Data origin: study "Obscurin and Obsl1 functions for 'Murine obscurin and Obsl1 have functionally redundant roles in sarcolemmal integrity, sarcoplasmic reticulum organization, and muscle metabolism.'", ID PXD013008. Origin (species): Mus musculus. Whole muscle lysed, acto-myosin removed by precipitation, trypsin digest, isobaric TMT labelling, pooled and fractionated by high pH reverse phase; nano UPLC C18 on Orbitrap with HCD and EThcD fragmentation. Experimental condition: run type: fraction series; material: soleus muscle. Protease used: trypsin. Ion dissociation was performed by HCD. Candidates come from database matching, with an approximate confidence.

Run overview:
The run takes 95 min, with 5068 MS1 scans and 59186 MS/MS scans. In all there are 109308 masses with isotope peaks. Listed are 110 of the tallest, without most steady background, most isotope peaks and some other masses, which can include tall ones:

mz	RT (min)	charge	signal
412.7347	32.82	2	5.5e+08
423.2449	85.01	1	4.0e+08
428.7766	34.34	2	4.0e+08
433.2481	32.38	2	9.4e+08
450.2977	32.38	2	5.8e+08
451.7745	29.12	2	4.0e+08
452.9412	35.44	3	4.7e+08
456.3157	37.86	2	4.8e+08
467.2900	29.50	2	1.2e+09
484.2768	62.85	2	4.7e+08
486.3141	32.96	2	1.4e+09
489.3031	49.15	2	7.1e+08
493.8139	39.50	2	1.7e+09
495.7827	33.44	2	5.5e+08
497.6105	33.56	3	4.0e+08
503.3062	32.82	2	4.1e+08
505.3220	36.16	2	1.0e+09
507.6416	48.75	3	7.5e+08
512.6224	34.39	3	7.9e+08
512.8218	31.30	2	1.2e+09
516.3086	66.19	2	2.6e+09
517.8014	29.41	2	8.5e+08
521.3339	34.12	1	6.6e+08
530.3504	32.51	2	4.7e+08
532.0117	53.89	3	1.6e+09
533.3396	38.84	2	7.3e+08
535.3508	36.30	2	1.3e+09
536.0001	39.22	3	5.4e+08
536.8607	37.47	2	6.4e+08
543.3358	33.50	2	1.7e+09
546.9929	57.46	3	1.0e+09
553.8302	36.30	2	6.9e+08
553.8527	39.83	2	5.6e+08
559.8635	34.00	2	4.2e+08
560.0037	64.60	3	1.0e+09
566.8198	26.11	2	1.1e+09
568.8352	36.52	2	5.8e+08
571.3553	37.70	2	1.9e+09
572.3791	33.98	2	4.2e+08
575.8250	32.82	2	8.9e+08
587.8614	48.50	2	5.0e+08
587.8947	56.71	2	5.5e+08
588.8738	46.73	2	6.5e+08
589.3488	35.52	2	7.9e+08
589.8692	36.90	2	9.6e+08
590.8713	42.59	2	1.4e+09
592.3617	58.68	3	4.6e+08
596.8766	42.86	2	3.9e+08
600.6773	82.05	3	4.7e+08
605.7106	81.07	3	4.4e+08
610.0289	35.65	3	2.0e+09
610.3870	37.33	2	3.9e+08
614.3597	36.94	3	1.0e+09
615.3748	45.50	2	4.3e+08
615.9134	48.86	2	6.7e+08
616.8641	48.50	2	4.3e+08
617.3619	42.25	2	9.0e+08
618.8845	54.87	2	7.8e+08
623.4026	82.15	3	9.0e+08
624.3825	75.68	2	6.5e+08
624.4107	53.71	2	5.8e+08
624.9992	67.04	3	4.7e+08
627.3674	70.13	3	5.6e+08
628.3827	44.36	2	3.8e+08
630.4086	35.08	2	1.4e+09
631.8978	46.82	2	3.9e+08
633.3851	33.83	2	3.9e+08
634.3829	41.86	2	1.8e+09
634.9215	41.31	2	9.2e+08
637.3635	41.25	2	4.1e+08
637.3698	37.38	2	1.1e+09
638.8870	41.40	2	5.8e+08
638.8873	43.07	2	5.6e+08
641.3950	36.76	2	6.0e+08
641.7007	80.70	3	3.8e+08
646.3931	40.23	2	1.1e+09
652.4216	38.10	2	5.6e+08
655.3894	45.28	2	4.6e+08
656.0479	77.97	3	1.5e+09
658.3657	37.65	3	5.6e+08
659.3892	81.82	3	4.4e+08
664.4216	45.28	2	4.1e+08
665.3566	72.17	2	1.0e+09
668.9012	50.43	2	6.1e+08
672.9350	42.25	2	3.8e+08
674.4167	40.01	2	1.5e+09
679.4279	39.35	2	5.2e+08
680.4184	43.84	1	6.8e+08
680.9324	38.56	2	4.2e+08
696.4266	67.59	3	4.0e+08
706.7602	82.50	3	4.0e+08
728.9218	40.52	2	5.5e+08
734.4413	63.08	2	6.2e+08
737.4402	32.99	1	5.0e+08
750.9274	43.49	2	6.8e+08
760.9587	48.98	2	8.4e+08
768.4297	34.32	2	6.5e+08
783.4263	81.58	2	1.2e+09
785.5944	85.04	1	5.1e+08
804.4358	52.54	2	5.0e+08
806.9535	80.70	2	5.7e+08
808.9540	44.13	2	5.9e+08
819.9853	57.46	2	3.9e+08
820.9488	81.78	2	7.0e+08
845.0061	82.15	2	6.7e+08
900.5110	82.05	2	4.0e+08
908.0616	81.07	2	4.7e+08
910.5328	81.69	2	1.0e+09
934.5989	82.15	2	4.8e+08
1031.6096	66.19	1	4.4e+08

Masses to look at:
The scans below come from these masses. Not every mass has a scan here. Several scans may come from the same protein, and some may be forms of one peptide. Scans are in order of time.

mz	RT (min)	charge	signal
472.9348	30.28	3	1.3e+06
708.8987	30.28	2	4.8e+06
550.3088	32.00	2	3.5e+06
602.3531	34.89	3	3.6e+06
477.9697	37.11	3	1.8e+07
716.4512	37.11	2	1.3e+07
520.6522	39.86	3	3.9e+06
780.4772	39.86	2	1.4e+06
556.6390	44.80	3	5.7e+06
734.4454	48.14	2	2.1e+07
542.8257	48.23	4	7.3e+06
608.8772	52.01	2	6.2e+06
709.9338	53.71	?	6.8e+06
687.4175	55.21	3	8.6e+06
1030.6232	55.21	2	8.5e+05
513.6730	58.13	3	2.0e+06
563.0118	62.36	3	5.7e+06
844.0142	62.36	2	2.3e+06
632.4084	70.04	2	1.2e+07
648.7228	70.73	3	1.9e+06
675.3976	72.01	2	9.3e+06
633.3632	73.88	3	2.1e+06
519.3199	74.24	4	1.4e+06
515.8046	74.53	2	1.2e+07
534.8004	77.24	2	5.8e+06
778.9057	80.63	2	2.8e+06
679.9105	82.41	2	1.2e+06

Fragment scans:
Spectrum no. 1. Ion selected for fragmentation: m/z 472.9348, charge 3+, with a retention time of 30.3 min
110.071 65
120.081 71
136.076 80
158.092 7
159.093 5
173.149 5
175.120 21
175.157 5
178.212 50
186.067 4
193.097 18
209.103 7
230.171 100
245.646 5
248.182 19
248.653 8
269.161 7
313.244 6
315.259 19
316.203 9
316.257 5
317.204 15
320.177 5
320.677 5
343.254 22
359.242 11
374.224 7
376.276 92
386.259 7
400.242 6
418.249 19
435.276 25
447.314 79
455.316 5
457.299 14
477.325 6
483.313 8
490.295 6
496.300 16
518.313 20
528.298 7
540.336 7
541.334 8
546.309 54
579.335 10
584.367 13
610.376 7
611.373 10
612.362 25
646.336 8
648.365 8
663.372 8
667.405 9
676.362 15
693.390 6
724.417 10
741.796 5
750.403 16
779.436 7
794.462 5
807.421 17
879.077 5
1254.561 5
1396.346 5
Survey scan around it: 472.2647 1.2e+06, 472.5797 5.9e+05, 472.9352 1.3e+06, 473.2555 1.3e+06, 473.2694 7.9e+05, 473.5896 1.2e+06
Top candidate: (tmt)-STQFGGYAK(tmt)
Conf.: near certain
Other candidates: none
What each peak is:
ion	m/z
imm(F)	120.081
imm(Y)	136.076
whole tag	230.171
b1	317.204
y1	376.276
b2-H2O	400.242
b2	418.249
y2	447.314
a3	518.313
b3-H2O	528.298
b3	546.309
y3	610.376
y4	667.405
b4-NH3	676.362
b4	693.390
y5	724.417
b5	750.403
b6	807.421

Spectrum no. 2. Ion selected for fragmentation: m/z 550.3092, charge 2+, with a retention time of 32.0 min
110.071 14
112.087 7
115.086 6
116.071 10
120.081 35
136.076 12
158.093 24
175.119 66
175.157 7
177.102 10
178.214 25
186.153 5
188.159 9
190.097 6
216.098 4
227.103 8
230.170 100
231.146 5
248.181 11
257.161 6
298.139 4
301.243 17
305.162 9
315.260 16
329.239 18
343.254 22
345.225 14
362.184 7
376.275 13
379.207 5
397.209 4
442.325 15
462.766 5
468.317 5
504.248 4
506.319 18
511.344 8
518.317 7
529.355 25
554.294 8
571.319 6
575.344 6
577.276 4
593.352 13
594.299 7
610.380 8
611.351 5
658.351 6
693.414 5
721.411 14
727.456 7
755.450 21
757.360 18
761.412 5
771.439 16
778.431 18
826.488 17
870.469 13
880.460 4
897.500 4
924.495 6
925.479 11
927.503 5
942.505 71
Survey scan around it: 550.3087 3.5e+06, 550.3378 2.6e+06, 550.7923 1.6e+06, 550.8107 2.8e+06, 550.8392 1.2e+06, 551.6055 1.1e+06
Top candidate: (tmt)-LYSQGFR
Conf.: near certain
Other candidates: none
What each peak is:
ion	m/z
imm(R-NH3)	112.087
imm(F)	120.081
imm(Y)	136.076
y1-NH3	158.093
y1	175.119
whole tag	230.170
y2-NH3	305.162
a1	315.260
b1	343.254
y3-NH3	362.184
y3	379.207
b2	506.319
b3-H2O	575.344
y5-NH3	577.276
b3	593.352
y5	594.299
a4	693.414
b4	721.411
y6	757.360
b5-NH3	761.412
b5	778.431

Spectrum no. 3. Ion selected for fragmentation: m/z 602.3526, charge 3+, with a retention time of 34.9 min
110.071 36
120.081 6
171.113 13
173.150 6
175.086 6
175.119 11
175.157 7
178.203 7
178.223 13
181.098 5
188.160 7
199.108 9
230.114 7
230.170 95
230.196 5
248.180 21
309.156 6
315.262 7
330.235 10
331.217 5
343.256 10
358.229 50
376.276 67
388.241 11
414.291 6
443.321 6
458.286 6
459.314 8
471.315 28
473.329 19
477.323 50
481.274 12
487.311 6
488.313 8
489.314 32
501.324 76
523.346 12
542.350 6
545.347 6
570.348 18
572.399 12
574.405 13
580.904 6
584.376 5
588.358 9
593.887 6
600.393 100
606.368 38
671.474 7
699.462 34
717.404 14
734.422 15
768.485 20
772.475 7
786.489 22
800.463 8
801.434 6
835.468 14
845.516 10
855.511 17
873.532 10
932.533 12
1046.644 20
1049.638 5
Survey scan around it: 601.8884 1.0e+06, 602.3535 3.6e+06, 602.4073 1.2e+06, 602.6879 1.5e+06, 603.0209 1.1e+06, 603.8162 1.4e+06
Top candidate: (tmt)-TGLVVSSPTQETK(tmt)
Conf.: near certain
Other candidates: none
What each peak is:
ion	m/z
int GL	171.113
int PT-H2O	181.098
int PT	199.108
int TQ	230.114
whole tag	230.170
b1	331.217
y1	376.276
b2	388.241
y2-H2O	459.314
a3	473.329
y2	477.323
b3	501.324
a4	572.399
y3-H2O	588.358
b4	600.393
y3	606.368
b5	699.462
y4-NH3	717.404
y4	734.422
b6-H2O	768.485
b6	786.489
y5	835.468
b7-H2O	855.511
b7	873.532
y6	932.533

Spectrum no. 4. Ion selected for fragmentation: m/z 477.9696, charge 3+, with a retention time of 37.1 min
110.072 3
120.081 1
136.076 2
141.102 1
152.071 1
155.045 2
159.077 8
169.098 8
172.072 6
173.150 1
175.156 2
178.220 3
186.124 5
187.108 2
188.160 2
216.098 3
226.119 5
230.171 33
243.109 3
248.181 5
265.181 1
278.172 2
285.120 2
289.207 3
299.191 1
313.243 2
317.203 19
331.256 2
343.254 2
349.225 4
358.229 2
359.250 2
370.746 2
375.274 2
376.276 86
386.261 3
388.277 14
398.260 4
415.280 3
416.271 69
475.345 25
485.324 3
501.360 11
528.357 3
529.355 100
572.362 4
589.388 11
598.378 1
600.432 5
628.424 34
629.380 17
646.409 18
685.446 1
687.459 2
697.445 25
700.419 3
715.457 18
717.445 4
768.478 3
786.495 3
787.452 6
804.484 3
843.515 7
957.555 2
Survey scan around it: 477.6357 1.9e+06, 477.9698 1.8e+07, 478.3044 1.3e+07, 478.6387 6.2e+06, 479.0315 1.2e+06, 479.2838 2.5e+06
Top candidate: (tmt)-SVLVSAGNVK(tmt)
Conf.: near certain
Other candidates: none
What each peak is:
ion	m/z
int SA	159.077
int VS-H2O	169.098
int GN	172.072
int VS	187.108
int SAG	216.098
whole tag	230.171
int AGN	243.109
a1	289.207
b1	317.203
y1-NH3	359.250
y1	376.276
a2	388.277
b2-H2O	398.260
b2	416.271
y2	475.345
a3	501.360
b3	529.355
y3-NH3	572.362
y3	589.388
a4	600.432
b4	628.424
y4-NH3	629.380
y4	646.409
a5	687.459
b5-H2O	697.445
y5-NH3	700.419
b5	715.457
y5	717.445
b6-H2O	768.478
b6	786.495
y6-NH3	787.452
y6	804.484
b7	843.515
b8	957.555

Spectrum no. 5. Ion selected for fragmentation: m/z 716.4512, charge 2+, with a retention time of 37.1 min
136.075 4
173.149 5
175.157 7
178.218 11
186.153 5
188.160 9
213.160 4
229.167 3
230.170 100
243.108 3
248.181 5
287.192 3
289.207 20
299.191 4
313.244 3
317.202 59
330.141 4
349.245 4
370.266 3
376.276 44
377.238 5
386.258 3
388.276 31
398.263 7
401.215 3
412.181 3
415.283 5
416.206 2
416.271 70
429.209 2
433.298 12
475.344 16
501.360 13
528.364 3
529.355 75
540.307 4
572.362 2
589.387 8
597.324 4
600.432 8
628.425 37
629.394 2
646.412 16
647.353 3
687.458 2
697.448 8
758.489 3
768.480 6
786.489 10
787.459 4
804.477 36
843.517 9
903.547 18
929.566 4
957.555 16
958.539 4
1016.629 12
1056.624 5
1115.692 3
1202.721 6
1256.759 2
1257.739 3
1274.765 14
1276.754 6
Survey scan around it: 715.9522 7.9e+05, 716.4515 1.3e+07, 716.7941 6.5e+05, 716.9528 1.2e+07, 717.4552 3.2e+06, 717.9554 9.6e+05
The same neutral mass as scan 4, in a different charge state and at about the same time. The peaks in common include scan 4's b6, b7, b8, y1, y2, y3, y4 and y6.
Top candidate: (tmt)-SVLVSAGNVK(tmt)
Conf.: near certain
Other candidates: none
What each peak is:
ion	m/z
int VL	213.160
whole tag	230.170
int AGN	243.108
a1	289.207
b1	317.202
int SAGN	330.141
y1	376.276
a2	388.276
b2-H2O	398.263
b2	416.271
y2	475.344
a3	501.360
b3	529.355
y3-NH3	572.362
y3	589.387
a4	600.432
b4	628.425
y4	646.412
b5-H2O	697.448
b6-H2O	768.480
b6	786.489
y6	804.477
b7	843.517
y7	903.547
a8	929.566
b8	957.555
y8	1016.629
b9	1056.624
y9	1115.692

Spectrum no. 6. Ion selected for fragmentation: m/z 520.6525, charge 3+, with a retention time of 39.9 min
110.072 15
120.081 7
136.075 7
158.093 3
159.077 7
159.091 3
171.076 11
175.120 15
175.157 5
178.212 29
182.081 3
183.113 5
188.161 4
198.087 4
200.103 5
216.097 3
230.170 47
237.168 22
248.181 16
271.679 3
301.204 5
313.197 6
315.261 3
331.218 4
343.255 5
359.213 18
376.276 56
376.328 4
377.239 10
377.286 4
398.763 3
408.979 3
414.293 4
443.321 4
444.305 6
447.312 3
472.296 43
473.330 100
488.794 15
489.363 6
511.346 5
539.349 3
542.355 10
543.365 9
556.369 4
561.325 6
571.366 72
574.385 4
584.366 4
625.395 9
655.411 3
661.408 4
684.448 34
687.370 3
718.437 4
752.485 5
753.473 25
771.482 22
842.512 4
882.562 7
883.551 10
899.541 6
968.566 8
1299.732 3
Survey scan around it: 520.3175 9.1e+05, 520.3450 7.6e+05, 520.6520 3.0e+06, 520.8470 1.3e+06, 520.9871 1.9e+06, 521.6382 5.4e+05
Top candidate: (tmt)-EIVLSAGSTPK(tmt)
Conf.: near certain
Other candidates: none
What each peak is:
ion	m/z
int SA	159.077
int SAG-H2O	198.087
int SAG	216.097
whole tag	230.170
y2(2+)	237.168
a1	331.218
b1	359.213
y1	376.276
a2	444.305
b2	472.296
y2	473.330
y3-H2O	556.369
b3	571.366
y4	661.408
b4	684.448
y5	718.437
b5-H2O	753.473
b5	771.482
b6	842.512
b7	899.541
b8-H2O	968.566

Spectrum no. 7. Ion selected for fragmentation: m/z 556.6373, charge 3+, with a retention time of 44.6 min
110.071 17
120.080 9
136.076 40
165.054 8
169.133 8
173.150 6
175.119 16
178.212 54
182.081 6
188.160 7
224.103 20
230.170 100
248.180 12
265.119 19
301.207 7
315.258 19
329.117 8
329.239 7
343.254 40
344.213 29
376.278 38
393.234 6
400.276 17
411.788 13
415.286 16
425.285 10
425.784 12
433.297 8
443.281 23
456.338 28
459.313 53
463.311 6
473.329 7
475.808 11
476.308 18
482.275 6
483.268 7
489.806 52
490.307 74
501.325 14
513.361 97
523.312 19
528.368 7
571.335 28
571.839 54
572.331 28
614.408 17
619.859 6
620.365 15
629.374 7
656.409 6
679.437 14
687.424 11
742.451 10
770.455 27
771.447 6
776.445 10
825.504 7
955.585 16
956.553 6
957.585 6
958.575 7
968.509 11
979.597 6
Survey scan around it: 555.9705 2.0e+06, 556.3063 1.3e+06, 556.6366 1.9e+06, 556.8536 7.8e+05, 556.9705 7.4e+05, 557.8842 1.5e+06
Top candidate: (tmt)-LLGPC(cam)M(ox)DIM(ox)K(tmt)
Conf.: near certain
Other candidates: none
What each peak is:
ion	m/z
whole tag	230.170
a1	315.258
b1	343.254
y1	376.278
b2	456.338
y2-CH4SO	459.313
b3	513.361
y2	523.312
y4-CH4SO	687.424
a5	742.451
b5	770.455
b7-CH4SO	968.509

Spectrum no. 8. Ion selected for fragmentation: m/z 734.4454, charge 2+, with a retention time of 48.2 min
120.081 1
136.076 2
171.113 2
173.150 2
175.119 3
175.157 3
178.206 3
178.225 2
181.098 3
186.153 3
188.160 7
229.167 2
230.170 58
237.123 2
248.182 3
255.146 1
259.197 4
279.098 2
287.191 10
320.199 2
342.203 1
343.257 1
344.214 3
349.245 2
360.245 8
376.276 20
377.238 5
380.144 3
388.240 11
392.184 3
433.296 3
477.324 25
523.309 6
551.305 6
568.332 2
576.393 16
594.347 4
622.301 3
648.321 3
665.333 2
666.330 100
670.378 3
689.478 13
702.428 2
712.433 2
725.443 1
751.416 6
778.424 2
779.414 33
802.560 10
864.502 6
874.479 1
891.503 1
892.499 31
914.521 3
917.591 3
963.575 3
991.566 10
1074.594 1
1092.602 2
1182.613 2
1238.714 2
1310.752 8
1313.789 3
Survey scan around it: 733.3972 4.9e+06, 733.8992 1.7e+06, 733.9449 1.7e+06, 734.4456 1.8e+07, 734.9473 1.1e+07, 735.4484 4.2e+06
Top candidate: (tmt)-GTYDILVTK(tmt)
Conf.: near certain
Other candidates: none
What each peak is:
ion	m/z
imm(Y)	136.076
whole tag	230.170
a1	259.197
int YD	279.098
b1	287.191
int DIL	342.203
a2	360.245
y1	376.276
int TYD	380.144
b2	388.240
int YDI	392.184
y2	477.324
a3	523.309
b3	551.305
y3	576.393
b4-H2O	648.321
b4	666.330
y4	689.478
p-H2O(2+)	725.443
a5	751.416
b5	779.414
y5	802.560
a6	864.502
b6	892.499
y6	917.591
a7	963.575
b7	991.566

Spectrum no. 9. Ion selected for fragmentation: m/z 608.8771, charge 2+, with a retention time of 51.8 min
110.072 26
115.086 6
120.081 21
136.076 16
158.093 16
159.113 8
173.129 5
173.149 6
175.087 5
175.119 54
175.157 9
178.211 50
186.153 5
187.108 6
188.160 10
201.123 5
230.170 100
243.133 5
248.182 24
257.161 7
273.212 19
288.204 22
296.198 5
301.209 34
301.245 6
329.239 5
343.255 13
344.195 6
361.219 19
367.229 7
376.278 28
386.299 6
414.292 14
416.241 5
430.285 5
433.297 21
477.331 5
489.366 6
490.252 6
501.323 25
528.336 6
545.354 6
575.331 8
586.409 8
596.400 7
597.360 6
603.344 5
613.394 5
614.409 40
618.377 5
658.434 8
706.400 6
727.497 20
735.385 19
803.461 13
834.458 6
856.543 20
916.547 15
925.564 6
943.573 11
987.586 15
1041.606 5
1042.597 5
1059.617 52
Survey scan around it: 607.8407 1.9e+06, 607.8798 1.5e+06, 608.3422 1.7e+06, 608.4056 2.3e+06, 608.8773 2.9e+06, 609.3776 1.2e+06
Top candidate: (tmt)-AISLIESVR
Conf.: near certain
Other candidates: none
What each peak is:
ion	m/z
y1-NH3	158.093
y1	175.119
whole tag	230.170
y2-NH3	257.161
a1	273.212
b1	301.209
y3-NH3	344.195
y3	361.219
a2	386.299
b2	414.292
b3	501.323
a4	586.409
b4-H2O	596.400
y5	603.344
b4	614.409
b5	727.497
y7	803.461
b6	856.543
y8	916.547
b7-H2O	925.564
b7	943.573

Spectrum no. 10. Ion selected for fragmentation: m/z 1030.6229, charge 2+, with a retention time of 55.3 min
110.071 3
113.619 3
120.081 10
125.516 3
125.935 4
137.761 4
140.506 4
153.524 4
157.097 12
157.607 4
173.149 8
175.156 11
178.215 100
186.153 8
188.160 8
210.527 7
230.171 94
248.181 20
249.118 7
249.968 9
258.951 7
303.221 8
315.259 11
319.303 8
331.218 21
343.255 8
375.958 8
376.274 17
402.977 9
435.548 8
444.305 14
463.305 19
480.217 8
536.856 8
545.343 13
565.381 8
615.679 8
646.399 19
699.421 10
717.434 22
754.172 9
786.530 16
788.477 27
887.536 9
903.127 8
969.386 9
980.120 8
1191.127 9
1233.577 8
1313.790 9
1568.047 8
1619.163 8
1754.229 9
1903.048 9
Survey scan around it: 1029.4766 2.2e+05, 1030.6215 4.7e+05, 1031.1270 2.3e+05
Top candidate: (tmt)-TLTTAAVSTAQPILSK(tmt)
Conf.: near certain
Other candidates: none
What each peak is:
ion	m/z
whole tag	230.171
a1	303.221
b1	331.218
y1	376.274
b2	444.305
y2	463.305
b3	545.343
b4	646.399
b5-H2O	699.421
b5	717.434
y5	786.530
b6	788.477
b7	887.536

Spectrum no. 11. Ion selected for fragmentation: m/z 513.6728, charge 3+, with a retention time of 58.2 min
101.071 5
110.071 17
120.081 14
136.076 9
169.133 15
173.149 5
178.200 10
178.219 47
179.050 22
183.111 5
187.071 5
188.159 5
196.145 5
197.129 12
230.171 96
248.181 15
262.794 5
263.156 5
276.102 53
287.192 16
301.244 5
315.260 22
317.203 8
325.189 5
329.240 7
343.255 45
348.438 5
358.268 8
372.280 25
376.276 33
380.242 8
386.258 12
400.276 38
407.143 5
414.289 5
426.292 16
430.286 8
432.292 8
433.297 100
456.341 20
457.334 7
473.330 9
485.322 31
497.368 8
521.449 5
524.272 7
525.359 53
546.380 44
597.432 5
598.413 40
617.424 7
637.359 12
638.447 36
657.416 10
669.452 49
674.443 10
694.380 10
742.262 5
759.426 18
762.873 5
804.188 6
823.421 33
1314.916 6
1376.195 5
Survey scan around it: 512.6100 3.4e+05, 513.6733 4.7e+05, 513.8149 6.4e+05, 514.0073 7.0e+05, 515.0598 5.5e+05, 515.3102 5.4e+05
Top candidate: (tmt)-GVVLAPVQLGK(tmt)
Conf.: near certain
Other candidates: none
What each peak is:
ion	m/z
imm(Q)	101.071
whole tag	230.171
b1	287.192
int PVQ	325.189
a2	358.268
y1	376.276
b2	386.258
y2	433.297
a3	457.334
b3	485.322
y3	546.380
b4	598.413
y4-NH3	657.416
b5	669.452
y4	674.443

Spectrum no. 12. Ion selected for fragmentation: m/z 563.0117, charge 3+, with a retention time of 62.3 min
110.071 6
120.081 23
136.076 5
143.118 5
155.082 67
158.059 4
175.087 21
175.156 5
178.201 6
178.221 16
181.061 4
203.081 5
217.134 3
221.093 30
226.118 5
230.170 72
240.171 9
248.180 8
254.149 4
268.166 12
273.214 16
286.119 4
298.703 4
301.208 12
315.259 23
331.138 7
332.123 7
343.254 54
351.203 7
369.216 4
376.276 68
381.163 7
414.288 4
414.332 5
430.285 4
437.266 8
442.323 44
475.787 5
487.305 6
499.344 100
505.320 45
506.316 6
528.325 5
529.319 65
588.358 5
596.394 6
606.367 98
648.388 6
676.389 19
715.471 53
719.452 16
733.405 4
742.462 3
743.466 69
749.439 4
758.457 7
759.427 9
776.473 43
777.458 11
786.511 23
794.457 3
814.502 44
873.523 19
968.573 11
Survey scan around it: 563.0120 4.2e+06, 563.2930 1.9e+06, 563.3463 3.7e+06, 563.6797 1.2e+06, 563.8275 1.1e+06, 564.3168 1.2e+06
Top candidate: (tmt)-LVGPFAPGITEK(tmt)
Conf.: near certain
Other candidates: none
What each peak is:
ion	m/z
imm(F)	120.081
int GP	155.082
int APG	226.118
whole tag	230.170
int VGP	254.149
int PGI	268.166
a1	315.259
b1	343.254
int PGIT	369.216
y1	376.276
a2	414.332
y6(2+)	437.266
b2	442.323
y2-H2O	487.305
b3	499.344
y2	505.320
y3-H2O	588.358
b4	596.394
y3	606.367
a5	715.471
y4	719.452
b5	743.466
y5-H2O	758.457
y5	776.473
a6	786.511
b6	814.502
y6	873.523
b8	968.573

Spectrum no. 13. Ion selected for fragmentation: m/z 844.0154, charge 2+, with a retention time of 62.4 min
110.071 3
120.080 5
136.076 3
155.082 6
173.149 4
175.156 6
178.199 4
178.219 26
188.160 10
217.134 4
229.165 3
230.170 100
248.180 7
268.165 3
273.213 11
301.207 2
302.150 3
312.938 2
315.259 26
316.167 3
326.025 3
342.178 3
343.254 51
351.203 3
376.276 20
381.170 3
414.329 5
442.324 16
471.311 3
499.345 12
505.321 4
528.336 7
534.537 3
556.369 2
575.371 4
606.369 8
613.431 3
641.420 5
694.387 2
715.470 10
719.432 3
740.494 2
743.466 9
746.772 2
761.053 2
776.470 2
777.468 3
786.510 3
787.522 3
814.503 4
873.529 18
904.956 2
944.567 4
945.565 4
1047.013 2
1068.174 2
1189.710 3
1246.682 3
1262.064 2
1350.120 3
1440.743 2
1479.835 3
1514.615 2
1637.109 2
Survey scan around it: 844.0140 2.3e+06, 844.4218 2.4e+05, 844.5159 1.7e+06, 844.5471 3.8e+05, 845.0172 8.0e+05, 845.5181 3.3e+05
Same neutral mass as scan 12, at another charge and at about the same time. Recurring here: scan 12's b3, b5, b6, y1, y2, y3, y5 and y6.
Top candidate: (tmt)-LVGPFAPGITEK(tmt)
Conf.: near certain
Other candidates: none
What each peak is:
ion	m/z
imm(F)	120.080
whole tag	230.170
int PGI	268.165
int GPF	302.150
a1	315.259
int PFA	316.167
b1	343.254
y1	376.276
a2	414.329
b2	442.324
b3	499.345
y2	505.321
y3	606.369
a5	715.470
b5	743.466
y5	776.470
a6	786.510
b6	814.503
y6	873.529
y7	944.567
y7 iso1	945.565

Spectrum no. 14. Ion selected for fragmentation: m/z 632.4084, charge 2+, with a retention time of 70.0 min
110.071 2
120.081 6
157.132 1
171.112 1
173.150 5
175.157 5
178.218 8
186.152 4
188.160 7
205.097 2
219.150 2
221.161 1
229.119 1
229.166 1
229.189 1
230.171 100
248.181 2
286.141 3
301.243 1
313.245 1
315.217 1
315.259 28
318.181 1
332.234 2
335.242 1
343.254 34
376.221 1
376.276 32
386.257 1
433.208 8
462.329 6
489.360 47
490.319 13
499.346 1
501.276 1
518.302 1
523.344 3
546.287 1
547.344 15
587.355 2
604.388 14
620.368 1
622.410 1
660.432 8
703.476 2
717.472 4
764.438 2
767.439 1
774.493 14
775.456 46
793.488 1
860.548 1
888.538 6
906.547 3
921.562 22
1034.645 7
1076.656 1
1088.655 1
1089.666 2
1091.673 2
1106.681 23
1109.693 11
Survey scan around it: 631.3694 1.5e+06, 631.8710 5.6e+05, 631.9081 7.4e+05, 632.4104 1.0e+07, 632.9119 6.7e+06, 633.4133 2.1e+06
Top candidate: (tmt)-IFGLDLK(tmt)
Conf.: likely
Other candidates: (tmt)-LFGLDIK(tmt) - long shot
Leucine and isoleucine cannot be told apart here.
What each peak is for the leading candidate:
ion	m/z
imm(F)	120.081
int GL	171.112
int FG	205.097
int LD	229.119
whole tag	230.171
int GLD	286.141
a1	315.259
int FGL	318.181
b1	343.254
y1	376.276
int FGLD	433.208
a2	462.329
y2	489.360
b2	490.319
b3	547.344
y3-NH3	587.355
y3	604.388
b4	660.432
y4	717.472
y5	774.493
b5	775.456
a6	860.548
b6	888.538
y6	921.562

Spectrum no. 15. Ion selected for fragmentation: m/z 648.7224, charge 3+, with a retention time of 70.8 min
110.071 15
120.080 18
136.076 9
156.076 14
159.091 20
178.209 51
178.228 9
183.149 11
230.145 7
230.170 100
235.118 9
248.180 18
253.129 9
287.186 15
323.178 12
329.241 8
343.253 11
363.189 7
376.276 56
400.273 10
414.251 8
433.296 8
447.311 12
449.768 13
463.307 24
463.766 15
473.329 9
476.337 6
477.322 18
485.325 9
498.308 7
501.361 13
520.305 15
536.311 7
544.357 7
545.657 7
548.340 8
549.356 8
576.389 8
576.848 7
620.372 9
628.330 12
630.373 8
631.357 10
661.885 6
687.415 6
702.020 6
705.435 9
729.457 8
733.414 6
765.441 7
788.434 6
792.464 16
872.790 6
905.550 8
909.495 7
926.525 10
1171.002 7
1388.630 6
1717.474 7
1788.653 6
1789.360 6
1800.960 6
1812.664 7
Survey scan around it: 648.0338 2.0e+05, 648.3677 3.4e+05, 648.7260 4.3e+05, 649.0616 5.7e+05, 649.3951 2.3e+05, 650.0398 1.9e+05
Top candidate: (tmt)-SGRDPLAILSEISK(tmt)
Conf.: near certain
Other candidates: none
What each peak is:
ion	m/z
whole tag	230.170
b4(2+)	323.178
b5-NH3(2+)	363.189
y1	376.276
y2	463.307
b7(2+)	463.766
b8(2+)	520.305
y3	576.389
b9(2+)	576.848
b10(2+)	620.372
b4-NH3	628.330
y4-H2O	687.415
y4	705.435
y5	792.464
y6	905.550
b7-NH3	909.495
b7	926.525

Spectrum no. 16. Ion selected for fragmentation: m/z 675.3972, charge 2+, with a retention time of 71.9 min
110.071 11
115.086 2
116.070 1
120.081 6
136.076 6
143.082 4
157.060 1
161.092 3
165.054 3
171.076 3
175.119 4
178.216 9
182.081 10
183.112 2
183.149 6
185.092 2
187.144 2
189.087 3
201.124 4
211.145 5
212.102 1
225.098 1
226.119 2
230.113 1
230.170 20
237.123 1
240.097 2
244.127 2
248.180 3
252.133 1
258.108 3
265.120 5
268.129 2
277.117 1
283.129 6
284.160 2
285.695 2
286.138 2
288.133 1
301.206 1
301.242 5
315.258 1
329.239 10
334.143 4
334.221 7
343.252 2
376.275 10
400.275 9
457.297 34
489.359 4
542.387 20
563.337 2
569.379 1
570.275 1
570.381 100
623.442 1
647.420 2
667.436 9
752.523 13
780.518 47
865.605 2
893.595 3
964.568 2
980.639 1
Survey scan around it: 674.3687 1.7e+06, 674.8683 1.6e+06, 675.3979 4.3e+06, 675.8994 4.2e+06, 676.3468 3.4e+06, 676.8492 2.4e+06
Top candidate: (tmt)-VAGLPLISSTY
Conf.: near certain
Other candidates: none
What each peak is:
ion	m/z
imm(Y)	136.076
int ST-CO	161.092
int ST-H2O	171.076
y1	182.081
int IS-H2O	183.112
int LP-CO	183.149
int ST	189.087
int IS	201.124
int LP	211.145
whole tag	230.170
y2-H2O	265.120
y2	283.129
a1	301.242
b1	329.239
b2	400.275
b3	457.297
a4	542.387
y5	570.275
b4	570.381
b5	667.436
a6	752.523
b6	780.518
a7	865.605
b7	893.595
b8	980.639

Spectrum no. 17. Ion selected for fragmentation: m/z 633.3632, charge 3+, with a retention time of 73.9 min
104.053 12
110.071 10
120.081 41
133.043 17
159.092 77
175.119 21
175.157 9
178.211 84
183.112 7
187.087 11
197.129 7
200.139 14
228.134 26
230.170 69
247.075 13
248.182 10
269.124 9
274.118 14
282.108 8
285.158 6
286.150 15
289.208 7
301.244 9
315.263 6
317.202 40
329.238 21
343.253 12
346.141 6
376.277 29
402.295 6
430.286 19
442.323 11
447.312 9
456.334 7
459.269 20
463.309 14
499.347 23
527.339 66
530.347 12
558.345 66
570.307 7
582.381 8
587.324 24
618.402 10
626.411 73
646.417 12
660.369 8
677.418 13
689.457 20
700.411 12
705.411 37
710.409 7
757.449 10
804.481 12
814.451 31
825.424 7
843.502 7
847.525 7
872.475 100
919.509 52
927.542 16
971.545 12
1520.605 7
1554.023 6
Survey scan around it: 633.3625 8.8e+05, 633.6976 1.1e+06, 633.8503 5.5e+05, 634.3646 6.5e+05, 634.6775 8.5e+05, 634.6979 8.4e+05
Top candidate: (tmt)-SPLVMDVLNIQGVQR
Conf.: near certain
Other candidates: none
What each peak is:
ion	m/z
imm(M)	104.053
y1	175.119
whole tag	230.170
int QGV	285.158
y2-NH3	286.150
a1	289.208
b1	317.202
int VMD	346.141
y4	459.269
a3	499.347
b3	527.339
y5-NH3	570.307
y5	587.324
b4	626.411
y6	700.411
b5	757.449
y7	814.451
b6	872.475
y8	927.542
b7	971.545

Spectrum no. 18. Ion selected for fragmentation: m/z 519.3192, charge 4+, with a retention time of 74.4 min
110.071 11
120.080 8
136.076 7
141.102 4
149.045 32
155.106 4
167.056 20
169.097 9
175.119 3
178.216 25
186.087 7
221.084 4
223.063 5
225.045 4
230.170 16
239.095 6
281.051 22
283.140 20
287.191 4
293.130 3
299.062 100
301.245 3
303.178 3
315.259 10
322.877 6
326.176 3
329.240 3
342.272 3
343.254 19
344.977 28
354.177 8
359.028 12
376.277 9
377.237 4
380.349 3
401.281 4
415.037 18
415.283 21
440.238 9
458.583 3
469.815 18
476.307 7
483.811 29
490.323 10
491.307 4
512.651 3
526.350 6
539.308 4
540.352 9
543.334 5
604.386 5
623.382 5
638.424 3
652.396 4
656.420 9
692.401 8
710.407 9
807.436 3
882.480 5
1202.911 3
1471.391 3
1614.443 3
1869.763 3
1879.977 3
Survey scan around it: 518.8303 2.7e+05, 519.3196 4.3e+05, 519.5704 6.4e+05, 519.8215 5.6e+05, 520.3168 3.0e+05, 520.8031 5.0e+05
Top candidate: (tmt)-K(tmt)LEHLITELVHQR
Conf.: near certain
Other candidates: none
What each peak is:
ion	m/z
imm(H)	110.071
y1	175.119
whole tag	230.170
y2	303.178
b4(3+)	322.877
b3(2+)	415.283
y3	440.238
b4(2+)	483.811
y4	539.308
b5(2+)	540.352
y5	652.396
y7	882.480

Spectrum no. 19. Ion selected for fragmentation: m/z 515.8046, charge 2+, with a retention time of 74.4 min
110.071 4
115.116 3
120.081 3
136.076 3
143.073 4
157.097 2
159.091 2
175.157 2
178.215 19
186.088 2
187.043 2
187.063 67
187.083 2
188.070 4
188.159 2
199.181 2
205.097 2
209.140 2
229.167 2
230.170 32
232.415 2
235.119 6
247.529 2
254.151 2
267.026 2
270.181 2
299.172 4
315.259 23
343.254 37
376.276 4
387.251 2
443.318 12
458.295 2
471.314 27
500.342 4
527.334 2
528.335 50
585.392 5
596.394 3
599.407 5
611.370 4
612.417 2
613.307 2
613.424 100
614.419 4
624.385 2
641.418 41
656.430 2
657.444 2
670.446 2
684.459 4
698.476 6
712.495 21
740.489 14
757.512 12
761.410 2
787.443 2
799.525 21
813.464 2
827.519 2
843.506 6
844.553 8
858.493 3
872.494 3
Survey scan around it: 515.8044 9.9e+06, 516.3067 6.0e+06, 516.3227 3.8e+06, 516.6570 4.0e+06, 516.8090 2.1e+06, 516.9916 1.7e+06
Top candidate: unknown

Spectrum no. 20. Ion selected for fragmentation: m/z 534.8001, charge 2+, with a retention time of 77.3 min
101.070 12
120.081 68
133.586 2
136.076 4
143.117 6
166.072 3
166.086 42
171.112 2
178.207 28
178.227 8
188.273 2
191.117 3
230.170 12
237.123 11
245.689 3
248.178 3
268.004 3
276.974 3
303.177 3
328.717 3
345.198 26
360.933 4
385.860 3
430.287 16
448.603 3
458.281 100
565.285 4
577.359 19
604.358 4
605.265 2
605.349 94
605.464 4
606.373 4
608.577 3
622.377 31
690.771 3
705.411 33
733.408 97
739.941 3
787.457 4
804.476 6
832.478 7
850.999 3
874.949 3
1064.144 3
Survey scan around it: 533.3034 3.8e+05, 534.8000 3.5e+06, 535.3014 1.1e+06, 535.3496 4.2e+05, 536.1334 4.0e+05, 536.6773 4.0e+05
Top candidate: (tmt)-DLFQVAF
Conf.: near certain
Other candidates: none
What each peak is:
ion	m/z
imm(Q)	101.070
imm(F)	120.081
int VA-CO	143.117
y1	166.086
int VA	171.112
whole tag	230.170
y2	237.123
b1	345.198
a2	430.287
b2	458.281
a3	577.359
b3	605.349
a4	705.411
b4	733.408
a5	804.476
b5	832.478

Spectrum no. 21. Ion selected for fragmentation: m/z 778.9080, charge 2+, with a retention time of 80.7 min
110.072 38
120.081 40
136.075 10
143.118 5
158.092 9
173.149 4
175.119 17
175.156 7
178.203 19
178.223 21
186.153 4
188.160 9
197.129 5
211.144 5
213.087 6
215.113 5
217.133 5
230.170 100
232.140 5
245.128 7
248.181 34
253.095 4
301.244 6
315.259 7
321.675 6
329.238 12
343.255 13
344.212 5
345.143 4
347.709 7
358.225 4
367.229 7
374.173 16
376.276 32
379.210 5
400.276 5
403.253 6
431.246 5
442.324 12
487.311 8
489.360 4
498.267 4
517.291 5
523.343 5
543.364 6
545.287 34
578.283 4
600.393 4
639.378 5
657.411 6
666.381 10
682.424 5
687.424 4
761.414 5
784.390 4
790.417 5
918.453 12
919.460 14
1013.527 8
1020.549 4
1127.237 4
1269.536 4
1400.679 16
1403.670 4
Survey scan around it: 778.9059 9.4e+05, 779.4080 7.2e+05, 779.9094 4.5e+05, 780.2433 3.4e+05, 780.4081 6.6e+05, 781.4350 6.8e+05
Top candidate: (tmt)-GGSNPFEIFFGR
Conf.: near certain
Other candidates: none
What each peak is:
ion	m/z
imm(F)	120.081
y1-NH3	158.092
y1	175.119
y2-NH3	215.113
whole tag	230.170
y2	232.140
b2	344.212
int PFE	374.173
y3	379.210
a3	403.253
b3	431.246
a4	517.291
b4	545.287
b7	918.453
b8-H2O	1013.527

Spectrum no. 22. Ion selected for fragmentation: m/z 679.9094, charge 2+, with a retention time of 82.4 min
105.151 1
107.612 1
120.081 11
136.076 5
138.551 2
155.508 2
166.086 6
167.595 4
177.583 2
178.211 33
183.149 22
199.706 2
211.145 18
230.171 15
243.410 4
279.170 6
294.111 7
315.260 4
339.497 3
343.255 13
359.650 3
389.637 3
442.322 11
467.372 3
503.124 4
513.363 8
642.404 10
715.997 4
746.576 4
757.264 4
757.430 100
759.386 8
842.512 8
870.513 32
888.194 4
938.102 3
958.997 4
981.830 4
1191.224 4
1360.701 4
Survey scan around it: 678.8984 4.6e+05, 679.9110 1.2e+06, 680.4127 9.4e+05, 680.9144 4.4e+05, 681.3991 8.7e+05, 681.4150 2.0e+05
Top candidate: (tmt)-LVAEDIPLLF
Conf.: near certain
Other candidates: none
What each peak is:
ion	m/z
imm(F)	120.081
y1	166.086
int IP-CO	183.149
int IP	211.145
whole tag	230.171
y2	279.170
a1	315.260
b1	343.255
b2	442.322
b3	513.363
b4	642.404
b5	757.430
b6	870.513

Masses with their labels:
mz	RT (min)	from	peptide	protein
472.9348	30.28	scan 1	(tmt)-STQFGGYAK(tmt)	Hebp1
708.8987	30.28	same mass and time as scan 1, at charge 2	(tmt)-STQFGGYAK(tmt)	Hebp1
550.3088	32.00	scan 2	(tmt)-LYSQGFR	Dync1h1
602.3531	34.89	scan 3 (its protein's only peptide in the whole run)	(tmt)-TGLVVSSPTQETK(tmt)	Tmem19 (rests on one peptide)
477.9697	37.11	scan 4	(tmt)-SVLVSAGNVK(tmt)	Dync1h1
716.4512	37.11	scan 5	(tmt)-SVLVSAGNVK(tmt)	Dync1h1
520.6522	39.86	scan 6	(tmt)-EIVLSAGSTPK(tmt)	Dync1h1
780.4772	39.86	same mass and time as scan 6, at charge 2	(tmt)-EIVLSAGSTPK(tmt)	Dync1h1
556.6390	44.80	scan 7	(tmt)-LLGPC(cam)M(ox)DIM(ox)K(tmt)	Prkar2a
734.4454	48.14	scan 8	(tmt)-GTYDILVTK(tmt)	Prkar2a
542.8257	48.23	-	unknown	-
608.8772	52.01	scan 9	(tmt)-AISLIESVR	Dync1h1
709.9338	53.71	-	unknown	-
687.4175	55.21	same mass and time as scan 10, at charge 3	(tmt)-TLTTAAVSTAQPILSK(tmt)	Plin3
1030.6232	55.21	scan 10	(tmt)-TLTTAAVSTAQPILSK(tmt)	Plin3
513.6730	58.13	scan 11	(tmt)-GVVLAPVQLGK(tmt)	Dync1h1
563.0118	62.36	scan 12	(tmt)-LVGPFAPGITEK(tmt)	Plin3
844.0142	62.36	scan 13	(tmt)-LVGPFAPGITEK(tmt)	Plin3
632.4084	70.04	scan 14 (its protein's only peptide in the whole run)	(tmt)-IFGLDLK(tmt) (I or L uncertain)	Ryr2 (or a close relative) (rests on one peptide)
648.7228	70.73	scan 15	(tmt)-SGRDPLAILSEISK(tmt)	Trip10
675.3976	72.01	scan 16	(tmt)-VAGLPLISSTY	Plin3
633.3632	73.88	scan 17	(tmt)-SPLVMDVLNIQGVQR	Dync1h1
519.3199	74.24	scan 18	(tmt)-K(tmt)LEHLITELVHQR	Dync1h1
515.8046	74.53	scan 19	unknown	-
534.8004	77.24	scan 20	(tmt)-DLFQVAF	Dync1h1
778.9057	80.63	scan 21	(tmt)-GGSNPFEIFFGR	Dnajb4
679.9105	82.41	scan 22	(tmt)-LVAEDIPLLF	Dync1h1

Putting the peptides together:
- Scans 2, 4, 5, 6, 9, 11, 17, 18, 20 and 22: 9 peptides of Cytoplasmic dynein 1 heavy chain 1 (Dync1h1, Q9JHU4). These scans cover residues 776-784, 1583-1597, 1805-1817, 2052-2058, 2093-2102, 2147-2156, 2645-2655, 3860-3866 and 3911-3921 of its 4644 residues.
- Scans 7 and 8: 2 peptides of cAMP-dependent protein kinase type II-alpha regulatory subunit (Prkar2a, P12367). These scans cover residues 179-187 and 367-376 of its 401 residues.
- Scans 10, 12, 13 and 16: 3 peptides of Perilipin-3 (Plin3, Q9DBG5). These scans cover residues 29-39, 69-84 and 421-432 of its 437 residues.